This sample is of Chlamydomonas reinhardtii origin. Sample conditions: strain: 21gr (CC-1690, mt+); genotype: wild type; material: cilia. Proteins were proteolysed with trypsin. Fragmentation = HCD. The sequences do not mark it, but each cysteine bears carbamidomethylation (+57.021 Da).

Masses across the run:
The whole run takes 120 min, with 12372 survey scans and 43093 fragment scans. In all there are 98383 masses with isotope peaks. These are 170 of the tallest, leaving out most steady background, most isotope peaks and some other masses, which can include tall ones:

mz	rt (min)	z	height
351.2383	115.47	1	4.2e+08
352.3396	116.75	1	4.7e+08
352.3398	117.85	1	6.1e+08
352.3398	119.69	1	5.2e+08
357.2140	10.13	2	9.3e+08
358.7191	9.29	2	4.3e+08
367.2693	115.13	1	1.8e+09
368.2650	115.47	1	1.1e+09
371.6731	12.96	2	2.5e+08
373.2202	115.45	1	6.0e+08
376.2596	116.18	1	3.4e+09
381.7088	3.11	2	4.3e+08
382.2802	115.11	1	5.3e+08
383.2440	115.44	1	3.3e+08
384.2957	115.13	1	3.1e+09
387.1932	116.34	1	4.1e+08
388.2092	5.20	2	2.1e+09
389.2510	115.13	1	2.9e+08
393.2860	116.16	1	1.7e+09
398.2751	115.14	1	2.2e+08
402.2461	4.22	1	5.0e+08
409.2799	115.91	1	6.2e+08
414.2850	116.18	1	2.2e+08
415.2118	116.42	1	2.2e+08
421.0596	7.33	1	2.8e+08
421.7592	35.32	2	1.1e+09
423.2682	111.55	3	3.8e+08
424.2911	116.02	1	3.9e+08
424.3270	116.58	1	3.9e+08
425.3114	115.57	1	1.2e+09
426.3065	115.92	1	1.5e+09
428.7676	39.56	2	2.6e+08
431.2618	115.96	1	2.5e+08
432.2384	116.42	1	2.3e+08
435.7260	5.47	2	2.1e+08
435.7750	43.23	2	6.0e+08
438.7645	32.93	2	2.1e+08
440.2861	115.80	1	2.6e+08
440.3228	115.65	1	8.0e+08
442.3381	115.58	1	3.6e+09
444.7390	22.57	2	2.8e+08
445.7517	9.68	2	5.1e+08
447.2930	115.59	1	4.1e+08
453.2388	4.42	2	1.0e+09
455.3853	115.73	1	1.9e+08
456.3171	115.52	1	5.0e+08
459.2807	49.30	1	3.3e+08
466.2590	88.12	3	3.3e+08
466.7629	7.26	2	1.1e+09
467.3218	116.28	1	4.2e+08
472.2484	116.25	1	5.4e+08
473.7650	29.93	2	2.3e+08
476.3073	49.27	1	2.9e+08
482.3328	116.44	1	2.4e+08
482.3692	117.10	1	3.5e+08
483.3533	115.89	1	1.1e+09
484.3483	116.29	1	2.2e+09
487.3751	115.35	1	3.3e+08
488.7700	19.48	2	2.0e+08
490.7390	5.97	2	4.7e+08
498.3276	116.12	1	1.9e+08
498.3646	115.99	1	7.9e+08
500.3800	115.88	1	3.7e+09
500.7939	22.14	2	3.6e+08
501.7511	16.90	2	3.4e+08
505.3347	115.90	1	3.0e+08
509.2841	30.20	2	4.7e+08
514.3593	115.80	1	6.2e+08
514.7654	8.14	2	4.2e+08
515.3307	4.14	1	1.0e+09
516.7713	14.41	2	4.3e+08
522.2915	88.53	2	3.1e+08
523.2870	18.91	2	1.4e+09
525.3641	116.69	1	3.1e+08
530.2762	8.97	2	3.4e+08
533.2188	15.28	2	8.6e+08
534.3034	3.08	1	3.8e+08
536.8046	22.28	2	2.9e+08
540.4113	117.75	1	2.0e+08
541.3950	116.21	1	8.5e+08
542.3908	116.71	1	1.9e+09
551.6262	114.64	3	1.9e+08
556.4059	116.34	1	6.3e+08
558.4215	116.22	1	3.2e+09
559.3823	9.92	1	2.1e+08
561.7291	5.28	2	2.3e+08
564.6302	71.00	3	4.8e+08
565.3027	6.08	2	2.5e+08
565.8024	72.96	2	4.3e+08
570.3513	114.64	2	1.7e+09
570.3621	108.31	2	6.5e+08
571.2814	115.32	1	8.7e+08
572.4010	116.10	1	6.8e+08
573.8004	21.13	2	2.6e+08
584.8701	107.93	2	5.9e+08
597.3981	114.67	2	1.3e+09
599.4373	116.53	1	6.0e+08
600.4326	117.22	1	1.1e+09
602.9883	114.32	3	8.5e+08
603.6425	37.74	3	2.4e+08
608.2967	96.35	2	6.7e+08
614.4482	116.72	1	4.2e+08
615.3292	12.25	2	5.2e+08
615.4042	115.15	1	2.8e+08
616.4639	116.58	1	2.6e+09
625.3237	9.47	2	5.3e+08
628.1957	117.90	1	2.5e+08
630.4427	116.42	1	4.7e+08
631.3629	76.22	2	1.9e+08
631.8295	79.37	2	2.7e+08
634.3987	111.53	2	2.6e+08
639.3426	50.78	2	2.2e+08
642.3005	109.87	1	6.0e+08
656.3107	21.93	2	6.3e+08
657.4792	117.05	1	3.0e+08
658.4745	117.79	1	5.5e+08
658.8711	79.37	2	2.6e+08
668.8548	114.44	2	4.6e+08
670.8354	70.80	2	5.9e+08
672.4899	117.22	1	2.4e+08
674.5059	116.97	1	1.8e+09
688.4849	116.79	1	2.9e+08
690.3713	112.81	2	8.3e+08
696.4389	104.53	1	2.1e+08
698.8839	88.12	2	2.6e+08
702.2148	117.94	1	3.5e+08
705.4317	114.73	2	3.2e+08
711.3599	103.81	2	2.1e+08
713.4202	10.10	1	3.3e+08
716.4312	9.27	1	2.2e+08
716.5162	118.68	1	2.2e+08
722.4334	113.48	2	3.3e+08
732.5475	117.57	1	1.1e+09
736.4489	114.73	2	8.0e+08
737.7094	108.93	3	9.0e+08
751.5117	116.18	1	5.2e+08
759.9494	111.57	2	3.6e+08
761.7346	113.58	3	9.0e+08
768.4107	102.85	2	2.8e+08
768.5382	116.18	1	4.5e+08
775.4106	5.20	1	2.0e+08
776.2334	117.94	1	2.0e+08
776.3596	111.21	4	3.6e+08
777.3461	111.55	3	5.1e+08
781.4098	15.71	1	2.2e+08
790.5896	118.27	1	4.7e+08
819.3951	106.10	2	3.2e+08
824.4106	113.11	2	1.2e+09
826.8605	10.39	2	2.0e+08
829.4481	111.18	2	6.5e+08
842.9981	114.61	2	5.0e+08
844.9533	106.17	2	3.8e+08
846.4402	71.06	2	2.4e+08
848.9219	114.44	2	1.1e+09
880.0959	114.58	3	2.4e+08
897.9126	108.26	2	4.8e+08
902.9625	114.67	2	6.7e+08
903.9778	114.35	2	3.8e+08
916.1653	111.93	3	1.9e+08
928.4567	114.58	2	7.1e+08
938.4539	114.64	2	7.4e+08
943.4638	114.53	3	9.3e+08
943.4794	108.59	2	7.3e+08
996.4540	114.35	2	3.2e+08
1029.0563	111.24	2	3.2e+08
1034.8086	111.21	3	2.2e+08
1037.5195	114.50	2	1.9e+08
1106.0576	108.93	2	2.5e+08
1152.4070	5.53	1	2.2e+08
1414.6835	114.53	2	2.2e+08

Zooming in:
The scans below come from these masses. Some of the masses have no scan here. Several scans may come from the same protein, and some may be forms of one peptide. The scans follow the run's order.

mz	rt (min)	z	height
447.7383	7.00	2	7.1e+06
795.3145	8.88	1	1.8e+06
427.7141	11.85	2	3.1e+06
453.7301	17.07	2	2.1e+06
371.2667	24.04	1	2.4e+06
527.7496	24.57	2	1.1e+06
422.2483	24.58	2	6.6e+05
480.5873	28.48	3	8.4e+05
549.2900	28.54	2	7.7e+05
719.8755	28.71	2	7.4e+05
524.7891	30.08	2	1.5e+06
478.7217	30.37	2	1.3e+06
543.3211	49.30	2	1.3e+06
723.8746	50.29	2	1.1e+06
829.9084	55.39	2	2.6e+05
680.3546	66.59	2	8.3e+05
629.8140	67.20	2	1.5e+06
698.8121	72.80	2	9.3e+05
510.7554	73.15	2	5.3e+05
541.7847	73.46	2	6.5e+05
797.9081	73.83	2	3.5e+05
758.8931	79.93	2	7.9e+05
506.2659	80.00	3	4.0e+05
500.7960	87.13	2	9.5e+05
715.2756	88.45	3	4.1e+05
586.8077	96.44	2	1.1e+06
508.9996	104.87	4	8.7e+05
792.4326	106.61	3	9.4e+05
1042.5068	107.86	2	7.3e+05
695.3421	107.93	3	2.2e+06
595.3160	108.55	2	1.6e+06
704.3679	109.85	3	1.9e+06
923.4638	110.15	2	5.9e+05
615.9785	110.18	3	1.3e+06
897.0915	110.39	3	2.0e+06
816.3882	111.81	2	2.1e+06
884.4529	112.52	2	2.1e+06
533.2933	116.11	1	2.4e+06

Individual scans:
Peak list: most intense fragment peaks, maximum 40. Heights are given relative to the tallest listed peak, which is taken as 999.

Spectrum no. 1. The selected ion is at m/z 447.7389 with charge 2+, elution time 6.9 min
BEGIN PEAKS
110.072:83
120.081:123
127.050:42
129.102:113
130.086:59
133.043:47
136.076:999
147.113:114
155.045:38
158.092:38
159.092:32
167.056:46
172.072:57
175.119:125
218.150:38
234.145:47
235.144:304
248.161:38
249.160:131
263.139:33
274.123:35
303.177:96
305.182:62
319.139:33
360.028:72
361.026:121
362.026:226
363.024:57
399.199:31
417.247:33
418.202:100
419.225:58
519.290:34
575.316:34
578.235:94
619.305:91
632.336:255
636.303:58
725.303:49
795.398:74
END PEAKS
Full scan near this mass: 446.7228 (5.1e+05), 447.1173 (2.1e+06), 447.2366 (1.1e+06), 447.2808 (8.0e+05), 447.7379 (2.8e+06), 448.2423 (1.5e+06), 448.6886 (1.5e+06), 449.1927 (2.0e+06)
Fragment annotation: 129.102 y1-H2O; 130.086 y1-NH3; 136.076 immonium Y; 147.113 y1; 234.145 y2; 235.144 a2; 263.139 b2; 305.182 y3; 419.225 y4; 575.316 y6; 632.336 y7; 795.398 y8
First choice: VYGGVNASK
Confidence: 99%
Source protein: Intraflagellar transport protein 172 (IFT172, Q5DM57)

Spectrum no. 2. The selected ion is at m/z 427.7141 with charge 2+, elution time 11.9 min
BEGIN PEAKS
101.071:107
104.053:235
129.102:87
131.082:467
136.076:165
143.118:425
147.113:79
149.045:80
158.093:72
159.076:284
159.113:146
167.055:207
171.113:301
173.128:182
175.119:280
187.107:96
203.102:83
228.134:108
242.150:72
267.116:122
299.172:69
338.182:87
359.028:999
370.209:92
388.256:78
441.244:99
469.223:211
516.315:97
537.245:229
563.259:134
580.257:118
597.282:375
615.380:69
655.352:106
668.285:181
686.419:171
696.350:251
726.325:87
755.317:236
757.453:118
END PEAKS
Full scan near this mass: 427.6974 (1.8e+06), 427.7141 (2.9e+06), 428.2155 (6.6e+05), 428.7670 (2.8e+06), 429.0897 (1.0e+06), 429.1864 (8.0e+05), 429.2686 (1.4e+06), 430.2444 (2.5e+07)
Fragment annotation: 101.071 immonium Q; 104.053 immonium M; 131.082 a2; 136.076 immonium Y; 158.093 y1-NH3; 159.076 b2; 175.119 y1; 299.172 AVQ internal; 338.182 y2; 469.223 y3; 580.257 y4-NH3; 597.282 y4; 696.350 y5
First choice: SAVQMYR
Confidence: 99%
Source protein: Intraflagellar transport protein 172 (IFT172, Q5DM57)

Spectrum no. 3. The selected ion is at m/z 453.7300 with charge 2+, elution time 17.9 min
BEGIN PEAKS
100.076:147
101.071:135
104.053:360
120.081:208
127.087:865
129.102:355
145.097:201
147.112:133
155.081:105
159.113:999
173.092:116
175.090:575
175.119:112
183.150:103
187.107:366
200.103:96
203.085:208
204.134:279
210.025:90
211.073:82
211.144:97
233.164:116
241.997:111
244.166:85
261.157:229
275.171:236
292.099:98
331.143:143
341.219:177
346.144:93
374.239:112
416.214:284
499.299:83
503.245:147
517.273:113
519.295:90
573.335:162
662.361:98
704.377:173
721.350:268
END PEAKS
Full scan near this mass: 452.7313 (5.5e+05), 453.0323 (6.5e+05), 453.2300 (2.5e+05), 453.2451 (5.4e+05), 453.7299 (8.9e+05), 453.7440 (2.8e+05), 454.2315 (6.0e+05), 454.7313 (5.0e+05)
Fragment annotation: 101.071 immonium Q; 104.053 immonium M; 129.102 y1-H2O; 147.112 y1; 175.090 a2; 203.085 b2; 261.157 y2; 331.143 MAQ internal; 374.239 y3; 573.335 y5; 704.377 y6
First choice: AMMAQLNK
Confidence: 99%
Source protein: Intraflagellar transport protein 172 (IFT172, Q5DM57)

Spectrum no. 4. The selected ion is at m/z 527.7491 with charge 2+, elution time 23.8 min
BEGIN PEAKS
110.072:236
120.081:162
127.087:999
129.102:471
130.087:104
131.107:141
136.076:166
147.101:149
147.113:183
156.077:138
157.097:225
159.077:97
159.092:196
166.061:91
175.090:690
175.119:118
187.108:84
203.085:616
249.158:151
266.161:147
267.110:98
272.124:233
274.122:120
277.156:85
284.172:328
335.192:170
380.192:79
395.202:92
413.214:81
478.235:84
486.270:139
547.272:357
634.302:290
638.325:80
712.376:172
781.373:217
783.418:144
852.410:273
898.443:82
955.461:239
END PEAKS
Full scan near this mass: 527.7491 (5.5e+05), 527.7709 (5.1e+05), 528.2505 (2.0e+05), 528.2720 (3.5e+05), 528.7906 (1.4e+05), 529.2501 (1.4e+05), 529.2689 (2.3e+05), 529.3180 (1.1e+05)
Fragment annotation: 120.081 immonium F; 129.102 y1-H2O; 130.087 y1-NH3; 147.113 y1; 175.090 a2; 203.085 b2; 274.122 b3; 335.192 y3; 547.272 y5; 634.302 y6; 781.373 y7; 852.410 y8
First choice: AMAFSPDSTK
Confidence: 99%
Source protein: Intraflagellar transport protein 172 (IFT172, Q5DM57)
Likely also present: VGDAWLEHK, 2+, precursor 527.77. Ions: 157.097 b2; 272.124 b3; 284.172 y2; 413.214 y3; 712.376 y5; 783.418 y6; 898.443 y7; 955.461 y8

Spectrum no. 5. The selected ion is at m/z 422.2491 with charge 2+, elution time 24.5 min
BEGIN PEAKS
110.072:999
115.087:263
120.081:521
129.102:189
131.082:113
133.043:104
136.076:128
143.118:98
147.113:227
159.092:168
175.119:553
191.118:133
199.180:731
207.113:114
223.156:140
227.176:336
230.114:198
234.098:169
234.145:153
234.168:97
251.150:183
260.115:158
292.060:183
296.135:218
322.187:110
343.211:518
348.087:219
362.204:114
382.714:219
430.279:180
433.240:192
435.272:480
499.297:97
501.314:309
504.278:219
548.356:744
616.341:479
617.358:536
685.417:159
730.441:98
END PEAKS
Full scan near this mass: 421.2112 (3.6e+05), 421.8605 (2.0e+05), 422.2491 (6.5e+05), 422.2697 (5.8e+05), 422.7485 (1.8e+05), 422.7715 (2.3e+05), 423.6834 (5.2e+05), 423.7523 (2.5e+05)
Fragment annotation: 110.072 immonium H; 120.081 immonium F; 131.082 a2; 175.119 y1; 199.180 LL-CO internal; 223.156 HL-CO internal; 227.176 LL internal; 251.150 HL internal; 296.135 b3; 322.187 y2; 343.211 y5^2; 435.272 y3; 548.356 y4; 685.417 y5
First choice: GTHLLFR
Confidence: 90%
Source protein: Intraflagellar transport protein 172 (IFT172, Q5DM57)

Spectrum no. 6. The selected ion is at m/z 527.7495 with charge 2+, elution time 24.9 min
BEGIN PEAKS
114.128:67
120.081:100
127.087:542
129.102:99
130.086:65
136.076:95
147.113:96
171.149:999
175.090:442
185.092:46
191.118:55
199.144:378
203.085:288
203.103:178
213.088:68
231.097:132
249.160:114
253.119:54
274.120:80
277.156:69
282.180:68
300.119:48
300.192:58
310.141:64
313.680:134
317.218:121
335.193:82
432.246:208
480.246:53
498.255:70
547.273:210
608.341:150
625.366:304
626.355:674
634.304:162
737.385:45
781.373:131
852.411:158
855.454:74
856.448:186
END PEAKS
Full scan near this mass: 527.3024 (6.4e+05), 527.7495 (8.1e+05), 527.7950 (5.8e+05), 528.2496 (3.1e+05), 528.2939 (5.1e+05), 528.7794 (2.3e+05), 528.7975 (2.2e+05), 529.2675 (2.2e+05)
The same precursor as scan 4. Shared peaks include scan 4's b2, b3, y1, y3, y5, y6, y7 and y8.
Fragment annotation: 120.081 immonium F; 129.102 y1-H2O; 130.086 y1-NH3; 147.113 y1; 175.090 a2; 203.085 b2; 274.120 b3; 300.119 SPD internal; 335.193 y3; 547.273 y5; 634.304 y6; 781.373 y7; 852.411 y8
First choice: AMAFSPDSTK
Confidence: 99%
Source protein: Intraflagellar transport protein 172 (IFT172, Q5DM57)
Likely also present: VVTEPPNGLK, 2+, precursor 527.30. Ions: 199.144 b2; 300.192 b3; 317.218 y3; 625.366 y6; 737.385 b7; 855.454 y8

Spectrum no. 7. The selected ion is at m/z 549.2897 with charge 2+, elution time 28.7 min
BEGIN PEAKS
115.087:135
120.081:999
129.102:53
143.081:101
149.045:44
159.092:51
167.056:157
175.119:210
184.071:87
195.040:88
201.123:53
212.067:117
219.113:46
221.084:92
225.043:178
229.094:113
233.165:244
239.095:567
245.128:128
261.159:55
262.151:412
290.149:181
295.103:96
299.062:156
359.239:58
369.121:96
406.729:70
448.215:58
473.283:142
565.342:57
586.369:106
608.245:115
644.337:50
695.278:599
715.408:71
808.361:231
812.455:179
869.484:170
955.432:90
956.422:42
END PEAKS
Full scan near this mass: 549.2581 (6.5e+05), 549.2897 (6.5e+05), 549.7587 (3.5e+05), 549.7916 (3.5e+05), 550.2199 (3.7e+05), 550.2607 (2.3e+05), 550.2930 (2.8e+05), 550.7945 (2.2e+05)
Fragment annotation: 175.119 y1; 212.067 b2-NH3; 229.094 b2; 359.239 y3; 406.729 y7^2; 473.283 y4; 586.369 y5; 715.408 y6; 812.455 y7; 869.484 y8
First choice: NNGPELNAIR
Confidence: 99%
Source protein: Intraflagellar transport protein 172 (IFT172, Q5DM57)

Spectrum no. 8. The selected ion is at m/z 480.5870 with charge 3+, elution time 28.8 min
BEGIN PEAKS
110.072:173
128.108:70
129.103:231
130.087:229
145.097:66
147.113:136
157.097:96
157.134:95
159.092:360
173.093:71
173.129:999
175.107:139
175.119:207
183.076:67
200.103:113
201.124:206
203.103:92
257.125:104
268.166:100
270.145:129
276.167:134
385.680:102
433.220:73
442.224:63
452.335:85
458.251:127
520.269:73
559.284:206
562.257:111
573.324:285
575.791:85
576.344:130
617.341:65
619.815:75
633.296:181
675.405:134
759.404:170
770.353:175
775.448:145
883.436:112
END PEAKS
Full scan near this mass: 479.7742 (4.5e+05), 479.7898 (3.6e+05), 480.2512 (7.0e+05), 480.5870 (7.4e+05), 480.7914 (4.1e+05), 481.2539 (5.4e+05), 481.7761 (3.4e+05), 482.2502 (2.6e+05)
Fragment annotation: 110.072 immonium H; 129.103 GV-CO internal; 157.097 GV internal; 173.129 a2; 175.119 y1; 200.103 AQ internal; 201.124 b2; 257.125 AQG internal; 385.680 y7^2; 433.220 y8-H2O^2; 442.224 y8^2; 520.269 y10^2; 562.257 y5; 619.815 y12^2; 633.296 y6; 770.353 y7; 883.436 y8
First choice: SIAQGVLHASQGDR selected as M+1
Confidence: 99%
Source protein: Intraflagellar transport protein 172 (IFT172, Q5DM57)

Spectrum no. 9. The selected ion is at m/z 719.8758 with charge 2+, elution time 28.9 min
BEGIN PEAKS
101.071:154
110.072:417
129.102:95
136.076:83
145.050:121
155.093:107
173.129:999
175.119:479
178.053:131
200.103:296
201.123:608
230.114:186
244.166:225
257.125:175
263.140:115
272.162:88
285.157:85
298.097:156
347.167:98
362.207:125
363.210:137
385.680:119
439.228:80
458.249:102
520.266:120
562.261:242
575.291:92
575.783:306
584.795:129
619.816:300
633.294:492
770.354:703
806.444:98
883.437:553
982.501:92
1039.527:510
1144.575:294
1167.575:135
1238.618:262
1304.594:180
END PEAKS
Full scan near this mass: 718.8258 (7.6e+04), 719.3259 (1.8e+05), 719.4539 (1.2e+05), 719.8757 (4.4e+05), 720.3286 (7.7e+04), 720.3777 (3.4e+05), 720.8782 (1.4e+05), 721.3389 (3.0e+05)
Fragment annotation: 101.071 immonium Q; 110.072 immonium H; 173.129 a2; 175.119 y1; 200.103 AQ internal; 201.123 b2; 244.166 a3; 257.125 AQG internal; 272.162 b3; 285.157 QGV internal; 347.167 y3; 385.680 y7^2; 439.228 b5-H2O; 520.266 y10^2; 562.261 y5; 575.291 y11-H2O^2; 575.783 y11-NH3^2; 619.816 y12^2; 633.294 y6; 770.354 y7; 806.444 b8; 883.437 y8; 982.501 y9; 1039.527 y10; 1167.575 y11; 1238.618 y12
First choice: SIAQGVLHASQGDR
Confidence: 99%
Source protein: Intraflagellar transport protein 172 (IFT172, Q5DM57)

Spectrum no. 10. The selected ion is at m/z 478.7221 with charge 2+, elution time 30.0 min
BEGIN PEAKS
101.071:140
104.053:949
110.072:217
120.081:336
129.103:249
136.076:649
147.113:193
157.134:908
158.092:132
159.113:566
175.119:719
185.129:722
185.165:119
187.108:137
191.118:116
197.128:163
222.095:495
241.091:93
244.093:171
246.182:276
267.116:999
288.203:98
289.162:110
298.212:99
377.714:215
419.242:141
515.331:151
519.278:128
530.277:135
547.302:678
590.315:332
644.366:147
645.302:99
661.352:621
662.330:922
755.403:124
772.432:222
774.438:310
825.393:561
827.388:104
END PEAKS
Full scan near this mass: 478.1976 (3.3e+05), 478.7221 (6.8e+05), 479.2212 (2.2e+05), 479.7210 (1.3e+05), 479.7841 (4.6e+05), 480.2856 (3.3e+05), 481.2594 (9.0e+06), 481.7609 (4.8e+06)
Fragment annotation: 101.071 immonium Q; 104.053 immonium M; 136.076 immonium Y; 158.092 y1-NH3; 175.119 y1; 244.093 DQ internal; 267.116 a2; 288.203 y2; 419.242 y3; 530.277 y4-NH3; 547.302 y4; 645.302 y5-NH3; 662.330 y5; 825.393 y6
First choice: MYDQMIR
Confidence: 99%
Source protein: Intraflagellar transport protein 172 (IFT172, Q5DM57)

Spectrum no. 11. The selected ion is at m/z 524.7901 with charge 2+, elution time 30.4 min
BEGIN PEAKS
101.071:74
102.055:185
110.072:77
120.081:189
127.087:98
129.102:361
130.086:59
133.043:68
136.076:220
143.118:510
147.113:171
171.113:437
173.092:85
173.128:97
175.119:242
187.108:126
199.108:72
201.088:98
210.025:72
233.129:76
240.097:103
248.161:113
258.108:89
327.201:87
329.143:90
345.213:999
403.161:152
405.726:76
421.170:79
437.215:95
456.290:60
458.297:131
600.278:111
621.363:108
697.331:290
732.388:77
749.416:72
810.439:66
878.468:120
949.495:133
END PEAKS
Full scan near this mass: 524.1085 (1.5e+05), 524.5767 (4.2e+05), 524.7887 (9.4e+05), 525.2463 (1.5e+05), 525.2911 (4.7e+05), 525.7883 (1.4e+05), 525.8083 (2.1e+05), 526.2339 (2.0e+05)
Fragment annotation: 101.071 immonium Q; 102.055 immonium E; 129.102 y1-H2O; 130.086 y1-NH3; 136.076 immonium Y; 143.118 a2; 147.113 y1; 171.113 b2; 173.092 AE-CO internal; 199.108 PT internal; 201.088 AE internal; 240.097 EQ-H2O internal; 248.161 y2; 258.108 EQ internal; 327.201 y3-H2O; 329.143 AEQ internal; 345.213 y3; 403.161 EQY-H2O internal; 421.170 EQY internal; 458.297 y4; 621.363 y5; 732.388 y6-NH3; 749.416 y6; 878.468 y7; 949.495 y8
First choice: VAEQYLPTK
Confidence: 99%
Source protein: Intraflagellar transport protein 172 (IFT172, Q5DM57)

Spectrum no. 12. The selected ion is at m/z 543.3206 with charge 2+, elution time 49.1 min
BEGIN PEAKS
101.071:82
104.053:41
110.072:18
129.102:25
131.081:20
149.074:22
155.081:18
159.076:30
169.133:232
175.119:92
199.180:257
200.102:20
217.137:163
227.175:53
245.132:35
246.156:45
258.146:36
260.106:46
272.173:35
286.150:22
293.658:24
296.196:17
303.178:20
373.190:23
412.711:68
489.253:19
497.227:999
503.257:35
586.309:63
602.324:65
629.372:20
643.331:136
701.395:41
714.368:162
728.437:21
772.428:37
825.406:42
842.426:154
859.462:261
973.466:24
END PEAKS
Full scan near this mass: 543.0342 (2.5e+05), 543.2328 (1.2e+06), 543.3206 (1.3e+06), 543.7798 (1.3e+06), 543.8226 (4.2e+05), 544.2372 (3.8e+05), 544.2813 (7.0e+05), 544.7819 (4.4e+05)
Fragment annotation: 101.071 immonium Q; 175.119 y1; 199.180 a2; 227.175 b2; 246.156 y2; 258.146 SAV internal; 296.196 b3-H2O; 503.257 y4; 602.324 y5; 701.395 y6; 772.428 y7; 859.462 y8
First choice: LISAVVQEAR
Confidence: 99%
Source protein: Intraflagellar transport protein 172 (IFT172, Q5DM57)

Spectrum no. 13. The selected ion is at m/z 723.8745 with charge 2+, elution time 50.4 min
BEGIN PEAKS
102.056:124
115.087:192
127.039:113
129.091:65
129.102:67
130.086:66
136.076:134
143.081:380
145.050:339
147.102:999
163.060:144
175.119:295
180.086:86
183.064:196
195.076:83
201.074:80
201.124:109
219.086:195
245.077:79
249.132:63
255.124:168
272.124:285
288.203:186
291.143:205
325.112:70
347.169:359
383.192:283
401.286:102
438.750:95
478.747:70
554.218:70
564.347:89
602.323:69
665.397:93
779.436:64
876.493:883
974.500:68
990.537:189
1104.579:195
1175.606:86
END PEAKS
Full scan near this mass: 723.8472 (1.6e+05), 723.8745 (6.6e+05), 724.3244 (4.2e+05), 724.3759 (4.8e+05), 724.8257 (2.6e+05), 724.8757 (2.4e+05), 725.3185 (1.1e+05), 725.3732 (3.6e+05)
Fragment annotation: 102.056 immonium E; 115.087 a2; 136.076 immonium Y; 143.081 b2; 175.119 y1; 272.124 b3; 288.203 y2; 401.286 y3; 438.750 y7^2; 554.218 b6-NH3; 564.347 y4; 665.397 y5; 779.436 y6; 876.493 y7; 990.537 y8; 1104.579 y9; 1175.606 y10
First choice: AAEANNPNTYIIR
Confidence: 99%
Source protein: Intraflagellar transport protein 172 (IFT172, Q5DM57)

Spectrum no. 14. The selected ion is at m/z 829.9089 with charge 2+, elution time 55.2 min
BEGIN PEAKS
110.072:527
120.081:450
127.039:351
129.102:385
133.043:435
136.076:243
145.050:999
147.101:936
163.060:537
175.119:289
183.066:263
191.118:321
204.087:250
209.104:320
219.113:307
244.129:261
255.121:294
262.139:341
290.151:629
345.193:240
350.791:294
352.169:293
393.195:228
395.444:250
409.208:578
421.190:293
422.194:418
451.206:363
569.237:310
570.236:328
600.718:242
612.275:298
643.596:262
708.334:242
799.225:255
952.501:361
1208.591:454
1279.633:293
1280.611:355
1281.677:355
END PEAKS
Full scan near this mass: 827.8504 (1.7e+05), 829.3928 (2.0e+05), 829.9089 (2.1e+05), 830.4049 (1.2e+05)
Fragment annotation: 110.072 immonium H; 136.076 immonium Y; 175.119 y1; 451.206 b5; 952.501 y8; 1208.591 y10; 1279.633 y11
First choice: GGQHAQQAIEMYVAR
Confidence: 65%
Source protein: Intraflagellar transport protein 172 (IFT172, Q5DM57), if the peptide is right

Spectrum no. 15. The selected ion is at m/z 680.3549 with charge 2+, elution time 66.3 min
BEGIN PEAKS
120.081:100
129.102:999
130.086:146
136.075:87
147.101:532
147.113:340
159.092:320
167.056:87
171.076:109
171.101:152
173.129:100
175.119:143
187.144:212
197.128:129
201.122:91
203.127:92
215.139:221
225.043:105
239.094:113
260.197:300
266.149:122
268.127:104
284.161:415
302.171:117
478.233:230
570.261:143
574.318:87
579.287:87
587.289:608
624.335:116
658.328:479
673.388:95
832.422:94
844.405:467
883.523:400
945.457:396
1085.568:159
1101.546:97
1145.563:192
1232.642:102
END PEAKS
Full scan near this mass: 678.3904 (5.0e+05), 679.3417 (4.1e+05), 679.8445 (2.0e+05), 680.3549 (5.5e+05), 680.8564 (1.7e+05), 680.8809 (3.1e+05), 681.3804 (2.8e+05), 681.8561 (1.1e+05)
Fragment annotation: 159.092 immonium W; 173.129 SL-CO internal; 175.119 y1; 187.144 a2; 197.128 b2-H2O; 201.122 SL internal; 215.139 b2; 284.161 b3-H2O; 302.171 b3; 570.261 y5-NH3; 587.289 y5; 658.328 y6; 844.405 y7; 945.457 y8; 1145.563 y10
First choice: ITSLTWAPNNSR
Confidence: 99%
Source protein: Intraflagellar transport protein 172 (IFT172, Q5DM57)

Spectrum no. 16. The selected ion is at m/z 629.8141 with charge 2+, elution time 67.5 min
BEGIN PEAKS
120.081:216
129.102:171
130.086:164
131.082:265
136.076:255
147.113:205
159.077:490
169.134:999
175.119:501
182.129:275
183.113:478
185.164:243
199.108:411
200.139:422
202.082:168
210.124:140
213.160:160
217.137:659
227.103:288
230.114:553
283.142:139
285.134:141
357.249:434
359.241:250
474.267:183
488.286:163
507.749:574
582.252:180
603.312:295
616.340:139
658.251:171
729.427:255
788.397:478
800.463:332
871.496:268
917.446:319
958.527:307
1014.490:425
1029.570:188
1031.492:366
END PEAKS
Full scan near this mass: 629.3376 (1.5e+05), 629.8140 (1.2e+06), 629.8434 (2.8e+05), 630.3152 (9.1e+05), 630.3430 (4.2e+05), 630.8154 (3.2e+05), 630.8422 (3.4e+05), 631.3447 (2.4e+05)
Fragment annotation: 175.119 y1; 200.139 a2; 210.124 b2-H2O; 359.241 y3; 474.267 y4; 603.312 y5; 917.446 y7; 1031.492 y8
First choice: QVNQWEDALR
Confidence: 98%
Source protein: Intraflagellar transport protein 172 (IFT172, Q5DM57)

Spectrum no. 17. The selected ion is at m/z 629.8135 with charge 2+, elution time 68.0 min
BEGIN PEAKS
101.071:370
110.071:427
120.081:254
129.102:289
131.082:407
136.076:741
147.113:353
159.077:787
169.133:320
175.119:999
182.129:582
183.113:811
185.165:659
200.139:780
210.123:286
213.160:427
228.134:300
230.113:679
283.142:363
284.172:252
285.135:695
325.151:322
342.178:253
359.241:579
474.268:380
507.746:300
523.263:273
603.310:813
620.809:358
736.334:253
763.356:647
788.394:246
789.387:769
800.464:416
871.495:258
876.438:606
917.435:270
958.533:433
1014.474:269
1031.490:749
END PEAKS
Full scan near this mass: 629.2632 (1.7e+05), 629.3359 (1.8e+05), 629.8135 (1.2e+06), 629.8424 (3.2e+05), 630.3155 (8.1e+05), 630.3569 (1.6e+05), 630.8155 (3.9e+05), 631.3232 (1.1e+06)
The same precursor as scan 16. Recurring here: that scan's y1, y3, y4, y5 and y8.
Fragment annotation: 101.071 a1; 175.119 y1; 200.139 a2; 210.123 b2-H2O; 228.134 b2; 325.151 b3-NH3; 342.178 b3; 359.241 y3; 474.268 y4; 603.310 y5; 620.809 precursor-H2O^2; 789.387 y6; 1031.490 y8
First choice: QVNQWEDALR
Confidence: 99%
Source protein: Intraflagellar transport protein 172 (IFT172, Q5DM57)

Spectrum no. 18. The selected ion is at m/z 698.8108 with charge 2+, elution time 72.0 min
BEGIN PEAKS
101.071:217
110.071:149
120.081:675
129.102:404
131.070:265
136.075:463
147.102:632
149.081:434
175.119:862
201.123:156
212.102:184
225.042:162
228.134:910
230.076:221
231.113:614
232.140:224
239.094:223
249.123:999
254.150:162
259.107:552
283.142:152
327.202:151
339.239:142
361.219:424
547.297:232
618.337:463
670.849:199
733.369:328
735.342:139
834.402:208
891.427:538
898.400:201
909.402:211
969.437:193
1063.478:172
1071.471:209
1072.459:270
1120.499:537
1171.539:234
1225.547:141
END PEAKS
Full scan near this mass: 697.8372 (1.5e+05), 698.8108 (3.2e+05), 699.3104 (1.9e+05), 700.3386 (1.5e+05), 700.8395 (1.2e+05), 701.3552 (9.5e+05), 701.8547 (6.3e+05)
Fragment annotation: 120.081 immonium F; 175.119 y1; 230.076 GGD internal; 249.123 a2; 259.107 b2-H2O; 361.219 y3; 547.297 y4; 618.337 y5; 733.369 y6; 834.402 y7; 891.427 y8; 1063.478 y10; 1120.499 y11
First choice: EFGGDGTDAWSVR
Confidence: 99%
Source protein: Intraflagellar transport protein 172 (IFT172, Q5DM57)

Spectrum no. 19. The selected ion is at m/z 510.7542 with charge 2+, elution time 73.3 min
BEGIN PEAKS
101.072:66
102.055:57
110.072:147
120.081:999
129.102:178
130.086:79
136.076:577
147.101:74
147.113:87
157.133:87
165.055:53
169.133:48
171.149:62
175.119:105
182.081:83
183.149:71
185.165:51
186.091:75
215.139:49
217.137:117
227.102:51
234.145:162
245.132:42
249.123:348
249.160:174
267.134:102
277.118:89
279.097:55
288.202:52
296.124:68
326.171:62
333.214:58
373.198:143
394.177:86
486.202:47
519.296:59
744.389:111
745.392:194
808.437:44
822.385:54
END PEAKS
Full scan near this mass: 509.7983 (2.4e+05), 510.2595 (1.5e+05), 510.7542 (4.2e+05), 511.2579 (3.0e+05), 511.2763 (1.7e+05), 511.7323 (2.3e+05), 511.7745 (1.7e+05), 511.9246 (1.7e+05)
Fragment annotation: 102.055 immonium E; 120.081 immonium F; 129.102 y1-H2O; 130.086 y1-NH3; 136.076 immonium Y; 147.113 y1; 234.145 y2; 249.123 a2; 277.118 b2; 333.214 y3; 744.389 y6
First choice: FEFTYVSK
Confidence: 98%
Source protein: Intraflagellar transport protein 172 (IFT172, Q5DM57)

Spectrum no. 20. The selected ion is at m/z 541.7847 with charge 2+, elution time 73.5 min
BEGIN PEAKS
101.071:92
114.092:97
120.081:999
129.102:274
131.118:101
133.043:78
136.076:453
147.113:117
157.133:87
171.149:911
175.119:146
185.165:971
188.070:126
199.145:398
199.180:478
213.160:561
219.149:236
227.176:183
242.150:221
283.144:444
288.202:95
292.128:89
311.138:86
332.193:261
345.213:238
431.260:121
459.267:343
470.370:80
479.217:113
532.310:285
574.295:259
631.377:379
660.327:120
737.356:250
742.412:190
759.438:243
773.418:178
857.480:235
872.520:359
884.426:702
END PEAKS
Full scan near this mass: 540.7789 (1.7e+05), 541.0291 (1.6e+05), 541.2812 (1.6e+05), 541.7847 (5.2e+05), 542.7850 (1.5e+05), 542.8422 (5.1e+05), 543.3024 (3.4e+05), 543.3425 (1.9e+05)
Fragment annotation: 120.081 immonium F; 136.076 immonium Y; 171.149 a2; 175.119 y1; 199.145 b2; 459.267 y4; 574.295 y5; 737.356 y6; 884.426 y7
First choice: VVFYDLNGR
Confidence: 99%
Source protein: Intraflagellar transport protein 172 (IFT172, Q5DM57)

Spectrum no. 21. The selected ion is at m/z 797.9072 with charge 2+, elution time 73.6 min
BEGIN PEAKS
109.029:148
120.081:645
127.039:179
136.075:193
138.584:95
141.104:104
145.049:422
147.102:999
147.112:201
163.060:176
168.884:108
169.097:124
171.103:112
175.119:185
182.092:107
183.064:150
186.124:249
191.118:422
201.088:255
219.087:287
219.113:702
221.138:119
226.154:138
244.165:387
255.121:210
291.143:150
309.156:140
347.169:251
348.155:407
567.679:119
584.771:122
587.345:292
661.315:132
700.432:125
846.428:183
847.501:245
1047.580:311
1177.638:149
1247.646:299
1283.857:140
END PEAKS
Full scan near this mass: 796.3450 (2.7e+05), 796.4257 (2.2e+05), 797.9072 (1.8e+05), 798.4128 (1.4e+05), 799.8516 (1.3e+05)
Fragment annotation: 120.081 immonium F; 147.112 y1; 186.124 GK internal; 191.118 a2; 201.088 AE internal; 219.113 b2; 226.154 y2-H2O; 244.165 y2; 348.155 b3; 587.345 y6; 700.432 y7; 847.501 y8; 1047.580 y10; 1247.646 y12
First choice: FAEAEAEFISAGKPK
Confidence: 99%
Source protein: Intraflagellar transport protein 172 (IFT172, Q5DM57)

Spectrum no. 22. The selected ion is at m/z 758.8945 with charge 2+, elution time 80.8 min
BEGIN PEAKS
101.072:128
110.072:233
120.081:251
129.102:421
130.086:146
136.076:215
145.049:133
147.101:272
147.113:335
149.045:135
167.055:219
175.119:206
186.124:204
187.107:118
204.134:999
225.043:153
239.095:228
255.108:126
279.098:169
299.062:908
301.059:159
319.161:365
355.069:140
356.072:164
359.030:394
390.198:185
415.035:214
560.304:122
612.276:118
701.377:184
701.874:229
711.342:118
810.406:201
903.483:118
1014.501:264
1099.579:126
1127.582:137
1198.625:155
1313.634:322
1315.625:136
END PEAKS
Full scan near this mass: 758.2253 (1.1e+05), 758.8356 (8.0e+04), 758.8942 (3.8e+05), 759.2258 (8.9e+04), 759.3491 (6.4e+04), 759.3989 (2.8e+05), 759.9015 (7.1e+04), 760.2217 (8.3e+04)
Fragment annotation: 120.081 immonium F; 129.102 y1-H2O; 130.086 y1-NH3; 147.113 y1; 186.124 y2-H2O; 187.107 y2-NH3; 204.134 y2; 255.108 b2-NH3; 319.161 y3; 390.198 y4; 560.304 y6; 612.276 b5; 701.377 y13^2; 701.874 y13^2+i; 711.342 b6; 810.406 b7; 1014.501 b9; 1127.582 b10; 1198.625 b11
First choice: DRPNEVVFGLADGK
Confidence: 99%
Source protein: Intraflagellar transport protein 172 (IFT172, Q5DM57)

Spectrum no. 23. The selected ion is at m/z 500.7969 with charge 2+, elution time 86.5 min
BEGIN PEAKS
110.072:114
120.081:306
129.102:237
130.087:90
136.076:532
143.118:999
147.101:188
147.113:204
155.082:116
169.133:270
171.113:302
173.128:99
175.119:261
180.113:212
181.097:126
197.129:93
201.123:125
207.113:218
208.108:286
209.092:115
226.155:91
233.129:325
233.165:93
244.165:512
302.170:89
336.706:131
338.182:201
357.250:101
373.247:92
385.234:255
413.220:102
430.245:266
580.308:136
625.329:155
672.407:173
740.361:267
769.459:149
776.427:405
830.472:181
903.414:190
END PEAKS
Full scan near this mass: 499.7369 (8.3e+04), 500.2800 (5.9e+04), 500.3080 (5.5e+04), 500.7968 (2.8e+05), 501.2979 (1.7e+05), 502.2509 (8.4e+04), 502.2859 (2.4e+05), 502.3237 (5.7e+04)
Fragment annotation: 129.102 y1-H2O; 130.087 y1-NH3; 143.118 a2; 147.113 y1; 171.113 b2; 226.155 y2-H2O; 244.165 y2; 302.170 TSL internal; 413.220 y3-NH3; 430.245 y3; 830.472 y7
First choice: AVTSLVWPK
Confidence: 99%
Source protein: Intraflagellar transport protein 172 (IFT172, Q5DM57)

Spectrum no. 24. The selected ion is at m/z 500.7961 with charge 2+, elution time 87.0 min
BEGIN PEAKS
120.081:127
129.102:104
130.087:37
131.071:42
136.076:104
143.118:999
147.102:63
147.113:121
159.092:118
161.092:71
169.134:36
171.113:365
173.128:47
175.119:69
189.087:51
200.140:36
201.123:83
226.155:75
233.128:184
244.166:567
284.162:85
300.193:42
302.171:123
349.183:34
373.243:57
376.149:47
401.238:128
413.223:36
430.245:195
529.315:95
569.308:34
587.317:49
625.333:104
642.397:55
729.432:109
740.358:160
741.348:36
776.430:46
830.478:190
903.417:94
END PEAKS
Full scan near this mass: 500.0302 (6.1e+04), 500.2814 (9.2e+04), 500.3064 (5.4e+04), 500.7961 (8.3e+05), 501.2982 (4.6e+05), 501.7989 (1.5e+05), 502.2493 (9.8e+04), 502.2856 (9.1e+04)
Same precursor as scan 23. Shared peaks include scan 23's b2, y1, y2, y3 and y7.
Fragment annotation: 129.102 y1-H2O; 130.087 y1-NH3; 143.118 a2; 147.113 y1; 159.092 immonium W; 161.092 TS-CO internal; 171.113 b2; 173.128 VT-CO internal; 189.087 TS internal; 201.123 VT internal; 226.155 y2-H2O; 244.166 y2; 284.162 TSL-H2O internal; 300.193 SLV internal; 302.171 TSL internal; 401.238 VTSL internal; 413.223 y3-NH3; 430.245 y3; 529.315 y4; 642.397 y5; 729.432 y6; 830.478 y7
First choice: AVTSLVWPK
Confidence: 99%
Source protein: Intraflagellar transport protein 172 (IFT172, Q5DM57)

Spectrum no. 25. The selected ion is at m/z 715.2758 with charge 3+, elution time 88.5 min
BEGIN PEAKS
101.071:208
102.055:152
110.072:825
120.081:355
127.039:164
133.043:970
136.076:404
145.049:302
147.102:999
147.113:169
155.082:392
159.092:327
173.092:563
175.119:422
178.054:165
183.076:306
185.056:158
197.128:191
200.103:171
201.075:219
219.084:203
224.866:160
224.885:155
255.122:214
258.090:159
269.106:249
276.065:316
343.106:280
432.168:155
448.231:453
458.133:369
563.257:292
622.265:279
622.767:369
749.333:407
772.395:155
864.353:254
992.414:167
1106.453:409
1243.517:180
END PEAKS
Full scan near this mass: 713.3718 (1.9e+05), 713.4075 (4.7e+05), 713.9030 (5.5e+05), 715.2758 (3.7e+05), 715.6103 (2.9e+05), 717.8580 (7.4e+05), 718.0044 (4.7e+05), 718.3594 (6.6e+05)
Fragment annotation: 101.071 immonium Q; 102.055 a1; 110.072 immonium H; 133.043 immonium C(cam); 136.076 immonium Y; 159.092 immonium W; 173.092 a2; 175.119 y1; 183.076 b2-H2O; 269.106 MH internal; 276.065 CD internal; 343.106 b3-H2O; 432.168 YMH internal; 448.231 y4; 458.133 b4-H2O; 563.257 y5; 622.265 y10^2; 622.767 y10^2+i; 749.333 y6; 864.353 y7; 992.414 y8; 1106.453 y9; 1243.517 y10
First choice: EACDMYMHNQDWDAAMR
Confidence: 99%
Source protein: Intraflagellar transport protein 172 (IFT172, Q5DM57)

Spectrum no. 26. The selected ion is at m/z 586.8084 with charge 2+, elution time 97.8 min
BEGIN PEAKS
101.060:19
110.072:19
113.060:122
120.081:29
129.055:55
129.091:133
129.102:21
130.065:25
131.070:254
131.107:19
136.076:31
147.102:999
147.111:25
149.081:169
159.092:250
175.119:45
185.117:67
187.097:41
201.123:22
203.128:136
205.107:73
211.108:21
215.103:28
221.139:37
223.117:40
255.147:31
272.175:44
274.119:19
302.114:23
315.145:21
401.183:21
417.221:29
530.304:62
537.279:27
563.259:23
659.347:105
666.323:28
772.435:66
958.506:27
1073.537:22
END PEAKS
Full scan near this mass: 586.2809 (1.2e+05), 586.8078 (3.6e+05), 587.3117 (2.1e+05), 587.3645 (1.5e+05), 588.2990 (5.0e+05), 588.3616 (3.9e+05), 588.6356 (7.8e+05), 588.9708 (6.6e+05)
Fragment annotation: 159.092 immonium W; 175.119 y1; 215.103 b2; 401.183 b3; 417.221 y3; 530.304 y4; 659.347 y5; 772.435 y6; 958.506 y7; 1073.537 y8
First choice: VDWLELNQR
Confidence: 99%
Source protein: Intraflagellar transport protein 172 (IFT172, Q5DM57)

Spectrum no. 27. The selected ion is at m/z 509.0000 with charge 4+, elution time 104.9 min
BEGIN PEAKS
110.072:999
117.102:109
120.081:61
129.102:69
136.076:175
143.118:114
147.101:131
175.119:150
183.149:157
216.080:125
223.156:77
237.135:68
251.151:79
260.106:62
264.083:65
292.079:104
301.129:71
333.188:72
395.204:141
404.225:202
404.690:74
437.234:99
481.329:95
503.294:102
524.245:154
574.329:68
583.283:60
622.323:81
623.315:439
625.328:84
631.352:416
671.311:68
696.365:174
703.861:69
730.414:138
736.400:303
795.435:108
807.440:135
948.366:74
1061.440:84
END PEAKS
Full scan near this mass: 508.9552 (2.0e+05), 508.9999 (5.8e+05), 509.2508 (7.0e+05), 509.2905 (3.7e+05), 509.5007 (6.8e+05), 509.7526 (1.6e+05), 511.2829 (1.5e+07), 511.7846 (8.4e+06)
Fragment annotation: 110.072 immonium H; 136.076 immonium Y; 175.119 y1; 223.156 LH-CO internal; 237.135 VH internal; 251.151 LH internal; 260.106 b2; 264.083 CM-CO internal; 292.079 CM internal; 301.129 HY internal; 395.204 y3; 437.234 y7^2; 524.245 y4; 622.323 y11^2; 623.315 y5; 703.861 y12^2; 736.400 y6
First choice: VCMVHYAGELHIVEYGR
Confidence: 99%
Source protein: Intraflagellar transport protein 172 (IFT172, Q5DM57)

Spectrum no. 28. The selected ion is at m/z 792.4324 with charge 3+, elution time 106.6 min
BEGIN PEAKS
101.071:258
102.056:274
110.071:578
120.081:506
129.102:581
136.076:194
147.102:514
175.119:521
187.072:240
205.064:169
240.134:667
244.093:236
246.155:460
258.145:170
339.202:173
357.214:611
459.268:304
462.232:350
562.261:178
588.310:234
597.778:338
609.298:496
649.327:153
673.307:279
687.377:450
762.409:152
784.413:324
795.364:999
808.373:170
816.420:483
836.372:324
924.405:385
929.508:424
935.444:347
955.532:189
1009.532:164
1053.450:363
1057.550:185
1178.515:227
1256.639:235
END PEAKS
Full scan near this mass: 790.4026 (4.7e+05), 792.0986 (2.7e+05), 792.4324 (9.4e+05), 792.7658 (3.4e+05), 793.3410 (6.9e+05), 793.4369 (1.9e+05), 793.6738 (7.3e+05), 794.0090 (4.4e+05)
Fragment annotation: 101.071 immonium Q; 102.056 a1; 110.071 immonium H; 175.119 y1; 240.134 b2-H2O; 258.145 b2; 339.202 b3-H2O; 357.214 b3; 459.268 y4; 588.310 y5; 649.327 PEAHTL internal; 687.377 y6; 816.420 y7; 929.508 y8; 1009.532 y18^2; 1057.550 y9; 1256.639 y11
First choice: EKVPEAHTLIAQQLEVEGNLR selected as M+1
Confidence: 99%
Source protein: Intraflagellar transport protein 172 (IFT172, Q5DM57)

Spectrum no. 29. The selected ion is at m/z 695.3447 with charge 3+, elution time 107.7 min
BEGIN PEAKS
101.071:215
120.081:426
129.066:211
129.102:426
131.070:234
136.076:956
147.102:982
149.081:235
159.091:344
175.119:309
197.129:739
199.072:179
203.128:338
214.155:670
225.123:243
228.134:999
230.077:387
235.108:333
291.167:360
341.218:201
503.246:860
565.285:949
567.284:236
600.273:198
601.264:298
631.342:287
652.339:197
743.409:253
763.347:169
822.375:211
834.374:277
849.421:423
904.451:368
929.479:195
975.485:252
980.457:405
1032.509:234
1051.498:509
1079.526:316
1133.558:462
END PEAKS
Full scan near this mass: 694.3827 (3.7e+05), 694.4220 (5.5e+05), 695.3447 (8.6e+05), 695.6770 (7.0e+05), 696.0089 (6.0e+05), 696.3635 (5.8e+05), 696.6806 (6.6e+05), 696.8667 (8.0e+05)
Fragment annotation: 101.071 a1; 120.081 immonium F; 129.102 y1-H2O; 136.076 immonium Y; 159.091 immonium W; 214.155 a2; 225.123 b2-NH3; 230.077 DN internal; 235.108 YA internal; 291.167 y3; 503.246 y5; 567.284 y11^2; 600.273 b5-H2O; 601.264 b5-NH3; 631.342 y6; 652.339 y13^2; 763.347 b6-H2O; 834.374 b7-H2O; 904.451 y8; 975.485 y9; 1133.558 y11
First choice: QIDNFYAVSAASWKPDGSK
Confidence: 90%
Source protein: Intraflagellar transport protein 172 (IFT172, Q5DM57)

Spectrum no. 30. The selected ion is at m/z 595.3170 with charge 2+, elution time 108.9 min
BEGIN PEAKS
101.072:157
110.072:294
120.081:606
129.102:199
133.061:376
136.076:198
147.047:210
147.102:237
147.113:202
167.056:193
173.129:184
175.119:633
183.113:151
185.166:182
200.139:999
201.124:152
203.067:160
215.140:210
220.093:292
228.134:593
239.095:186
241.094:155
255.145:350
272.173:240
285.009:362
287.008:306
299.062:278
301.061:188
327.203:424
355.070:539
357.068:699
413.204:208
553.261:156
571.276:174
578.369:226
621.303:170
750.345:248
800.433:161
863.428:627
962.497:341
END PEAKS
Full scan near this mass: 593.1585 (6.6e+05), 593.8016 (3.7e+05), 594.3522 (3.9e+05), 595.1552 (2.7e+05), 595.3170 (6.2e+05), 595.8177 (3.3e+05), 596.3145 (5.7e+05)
Fragment annotation: 175.119 y1; 200.139 a2; 228.134 b2; 327.203 b3; 621.303 y5; 750.345 y6; 863.428 y7; 962.497 y8
First choice: NLVLEISMDR
Confidence: 90%
Source protein: Intraflagellar transport protein 172 (IFT172, Q5DM57)

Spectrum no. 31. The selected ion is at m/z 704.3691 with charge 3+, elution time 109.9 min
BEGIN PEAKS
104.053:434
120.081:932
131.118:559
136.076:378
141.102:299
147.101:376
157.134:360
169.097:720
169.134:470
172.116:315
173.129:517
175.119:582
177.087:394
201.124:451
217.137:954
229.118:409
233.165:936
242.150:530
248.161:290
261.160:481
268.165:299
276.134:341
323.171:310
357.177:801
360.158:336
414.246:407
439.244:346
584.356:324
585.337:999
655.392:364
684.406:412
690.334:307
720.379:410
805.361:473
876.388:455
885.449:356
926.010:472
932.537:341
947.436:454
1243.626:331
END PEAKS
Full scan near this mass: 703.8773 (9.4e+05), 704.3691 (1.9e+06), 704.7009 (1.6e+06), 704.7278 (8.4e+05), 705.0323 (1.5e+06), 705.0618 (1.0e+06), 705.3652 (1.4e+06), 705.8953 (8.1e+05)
Fragment annotation: 104.053 immonium M; 242.150 b2; 248.161 y2; 357.177 b3; 720.379 y14^2; 885.449 y8; 1243.626 y12
First choice: IQDLMAPVGSTLATVNHDTK
Confidence: 90%
Source protein: Intraflagellar transport protein 172 (IFT172, Q5DM57)

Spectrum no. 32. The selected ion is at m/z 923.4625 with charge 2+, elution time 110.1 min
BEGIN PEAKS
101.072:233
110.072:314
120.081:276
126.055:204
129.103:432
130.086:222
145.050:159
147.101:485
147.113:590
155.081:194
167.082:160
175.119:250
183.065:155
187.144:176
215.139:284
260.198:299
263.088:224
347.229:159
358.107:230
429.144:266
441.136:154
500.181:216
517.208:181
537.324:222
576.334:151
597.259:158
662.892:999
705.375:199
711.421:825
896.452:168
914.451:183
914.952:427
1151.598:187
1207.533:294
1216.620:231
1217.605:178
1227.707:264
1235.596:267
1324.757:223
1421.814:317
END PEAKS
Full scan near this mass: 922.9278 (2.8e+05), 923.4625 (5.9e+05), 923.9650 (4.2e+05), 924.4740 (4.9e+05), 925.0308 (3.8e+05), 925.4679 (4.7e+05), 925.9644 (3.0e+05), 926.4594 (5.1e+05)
Fragment annotation: 101.072 a1; 110.072 immonium H; 120.081 immonium F; 129.103 y1-H2O; 130.086 y1-NH3; 147.113 y1; 260.198 y2; 358.107 b3-NH3; 429.144 b4-NH3; 500.181 b5-NH3; 517.208 b5; 576.334 y6; 705.375 y7; 914.451 precursor-H2O^2; 914.952 precursor-NH3^2; 1216.620 y11
First choice: QMDAAINHFIESGATLK
Confidence: 90%
Source protein: Intraflagellar transport protein 172 (IFT172, Q5DM57)

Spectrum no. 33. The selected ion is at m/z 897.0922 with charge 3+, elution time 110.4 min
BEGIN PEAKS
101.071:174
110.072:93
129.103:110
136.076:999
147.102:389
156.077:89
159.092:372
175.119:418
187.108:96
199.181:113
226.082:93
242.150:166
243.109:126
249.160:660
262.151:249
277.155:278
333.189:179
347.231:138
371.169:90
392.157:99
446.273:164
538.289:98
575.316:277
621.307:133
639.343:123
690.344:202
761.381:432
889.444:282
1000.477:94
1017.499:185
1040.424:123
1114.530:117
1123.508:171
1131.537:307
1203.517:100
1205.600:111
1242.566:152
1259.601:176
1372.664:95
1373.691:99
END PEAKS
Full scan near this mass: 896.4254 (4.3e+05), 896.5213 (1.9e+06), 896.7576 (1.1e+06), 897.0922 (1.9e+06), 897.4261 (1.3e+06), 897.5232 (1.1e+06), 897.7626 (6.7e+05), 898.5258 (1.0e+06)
Fragment annotation: 101.071 immonium Q; 136.076 immonium Y; 175.119 y1; 242.150 LQ internal; 243.109 QN internal; 249.160 a2; 262.151 y2; 277.155 b2; 333.189 y3; 371.169 QNQ internal; 392.157 YNN internal; 446.273 y4; 575.316 y5; 690.344 y6; 761.381 y7; 889.444 y8; 1000.477 y9-NH3; 1017.499 y9; 1040.424 b8; 1131.537 y10; 1242.566 y11-NH3; 1259.601 y11
First choice: YIEDQYNNYLLQNQQADELASR selected as M+1
Confidence: 99%
Source protein: Intraflagellar transport protein 172 (IFT172, Q5DM57)

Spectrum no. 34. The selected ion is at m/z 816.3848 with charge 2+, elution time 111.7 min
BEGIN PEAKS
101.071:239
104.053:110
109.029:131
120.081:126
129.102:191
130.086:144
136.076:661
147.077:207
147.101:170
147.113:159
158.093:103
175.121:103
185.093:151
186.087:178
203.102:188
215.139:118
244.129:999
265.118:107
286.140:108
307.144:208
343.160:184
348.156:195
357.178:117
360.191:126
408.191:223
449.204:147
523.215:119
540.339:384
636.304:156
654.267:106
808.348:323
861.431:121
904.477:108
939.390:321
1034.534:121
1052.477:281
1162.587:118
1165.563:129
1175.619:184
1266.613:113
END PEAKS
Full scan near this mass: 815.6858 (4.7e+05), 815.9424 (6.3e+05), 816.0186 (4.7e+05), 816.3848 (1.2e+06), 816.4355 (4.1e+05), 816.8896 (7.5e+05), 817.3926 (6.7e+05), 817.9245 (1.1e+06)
Fragment annotation: 104.053 immonium M; 129.102 y1-H2O; 130.086 y1-NH3; 136.076 immonium Y; 147.113 y1; 185.093 b2-H2O; 203.102 b2; 215.139 TL internal; 265.118 TY internal; 286.140 GDL internal; 307.144 y2; 348.156 b3-H2O; 408.191 y3; 449.204 b4-H2O; 523.215 y4; 636.304 y5; 808.348 y7; 939.390 y8; 1052.477 y9; 1165.563 y10; 1266.613 y11
First choice: TTYTLLMGDLDTCK
Confidence: 99%
Source protein: Intraflagellar transport protein 172 (IFT172, Q5DM57)

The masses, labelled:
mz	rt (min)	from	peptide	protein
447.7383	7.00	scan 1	VYGGVNASK	IFT172
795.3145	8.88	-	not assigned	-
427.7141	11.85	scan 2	SAVQMYR	IFT172
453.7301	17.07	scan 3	AMMAQLNK	IFT172
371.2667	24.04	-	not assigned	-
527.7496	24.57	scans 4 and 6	AMAFSPDSTK	IFT172
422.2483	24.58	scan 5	GTHLLFR	IFT172
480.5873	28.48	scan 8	SIAQGVLHASQGDR selected as M+1	IFT172
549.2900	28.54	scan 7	NNGPELNAIR	IFT172
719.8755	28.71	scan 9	SIAQGVLHASQGDR	IFT172
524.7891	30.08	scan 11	VAEQYLPTK	IFT172
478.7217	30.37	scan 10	MYDQMIR	IFT172
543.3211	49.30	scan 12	LISAVVQEAR	IFT172
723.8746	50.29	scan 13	AAEANNPNTYIIR	IFT172
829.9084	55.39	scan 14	GGQHAQQAIEMYVAR (uncertain)	IFT172, if the peptide is right
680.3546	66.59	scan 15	ITSLTWAPNNSR	IFT172
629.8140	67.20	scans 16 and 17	QVNQWEDALR	IFT172
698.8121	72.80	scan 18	EFGGDGTDAWSVR	IFT172
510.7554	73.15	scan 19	FEFTYVSK	IFT172
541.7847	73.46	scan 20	VVFYDLNGR	IFT172
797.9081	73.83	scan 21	FAEAEAEFISAGKPK	IFT172
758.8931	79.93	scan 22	DRPNEVVFGLADGK	IFT172
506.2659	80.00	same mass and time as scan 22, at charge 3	DRPNEVVFGLADGK	IFT172
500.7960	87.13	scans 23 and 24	AVTSLVWPK	IFT172
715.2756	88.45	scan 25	EACDMYMHNQDWDAAMR	IFT172
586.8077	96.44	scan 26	VDWLELNQR	IFT172
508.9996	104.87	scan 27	VCMVHYAGELHIVEYGR	IFT172
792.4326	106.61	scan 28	EKVPEAHTLIAQQLEVEGNLR selected as M+1	IFT172
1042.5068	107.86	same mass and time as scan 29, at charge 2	QIDNFYAVSAASWKPDGSK	IFT172
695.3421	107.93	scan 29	QIDNFYAVSAASWKPDGSK	IFT172
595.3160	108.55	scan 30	NLVLEISMDR	IFT172
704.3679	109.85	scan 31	IQDLMAPVGSTLATVNHDTK	IFT172
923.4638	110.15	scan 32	QMDAAINHFIESGATLK	IFT172
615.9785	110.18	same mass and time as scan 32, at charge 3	QMDAAINHFIESGATLK	IFT172
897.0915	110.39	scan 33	YIEDQYNNYLLQNQQADELASR selected as M+1	IFT172
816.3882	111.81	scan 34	TTYTLLMGDLDTCK	IFT172
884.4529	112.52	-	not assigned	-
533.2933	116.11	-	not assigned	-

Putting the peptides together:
- Scans 1, 2, 3, 4, 5, 6, 7, 8, 9, 10, 11, 12, 13, 15, 16, 17, 18, 19, 20, 21, 22, 23, 24, 25, 26, 27, 28, 29, 30, 31, 32, 33 and 34: 29 peptides of Intraflagellar transport protein 172 (IFT172, Q5DM57). These scans cover residues 19-30, 57-79, 115-137, 224-232, 287-305, 331-338, 377-390, 411-427, 443-452, 472-507, 677-697, 873-889, 1018-1024, 1032-1052, 1066-1082, 1086-1094, 1164-1195, 1254-1262, 1400-1421, 1495-1508, 1661-1670 and 1722-1731 of its 1755 residues. Scan 14 may belong here too.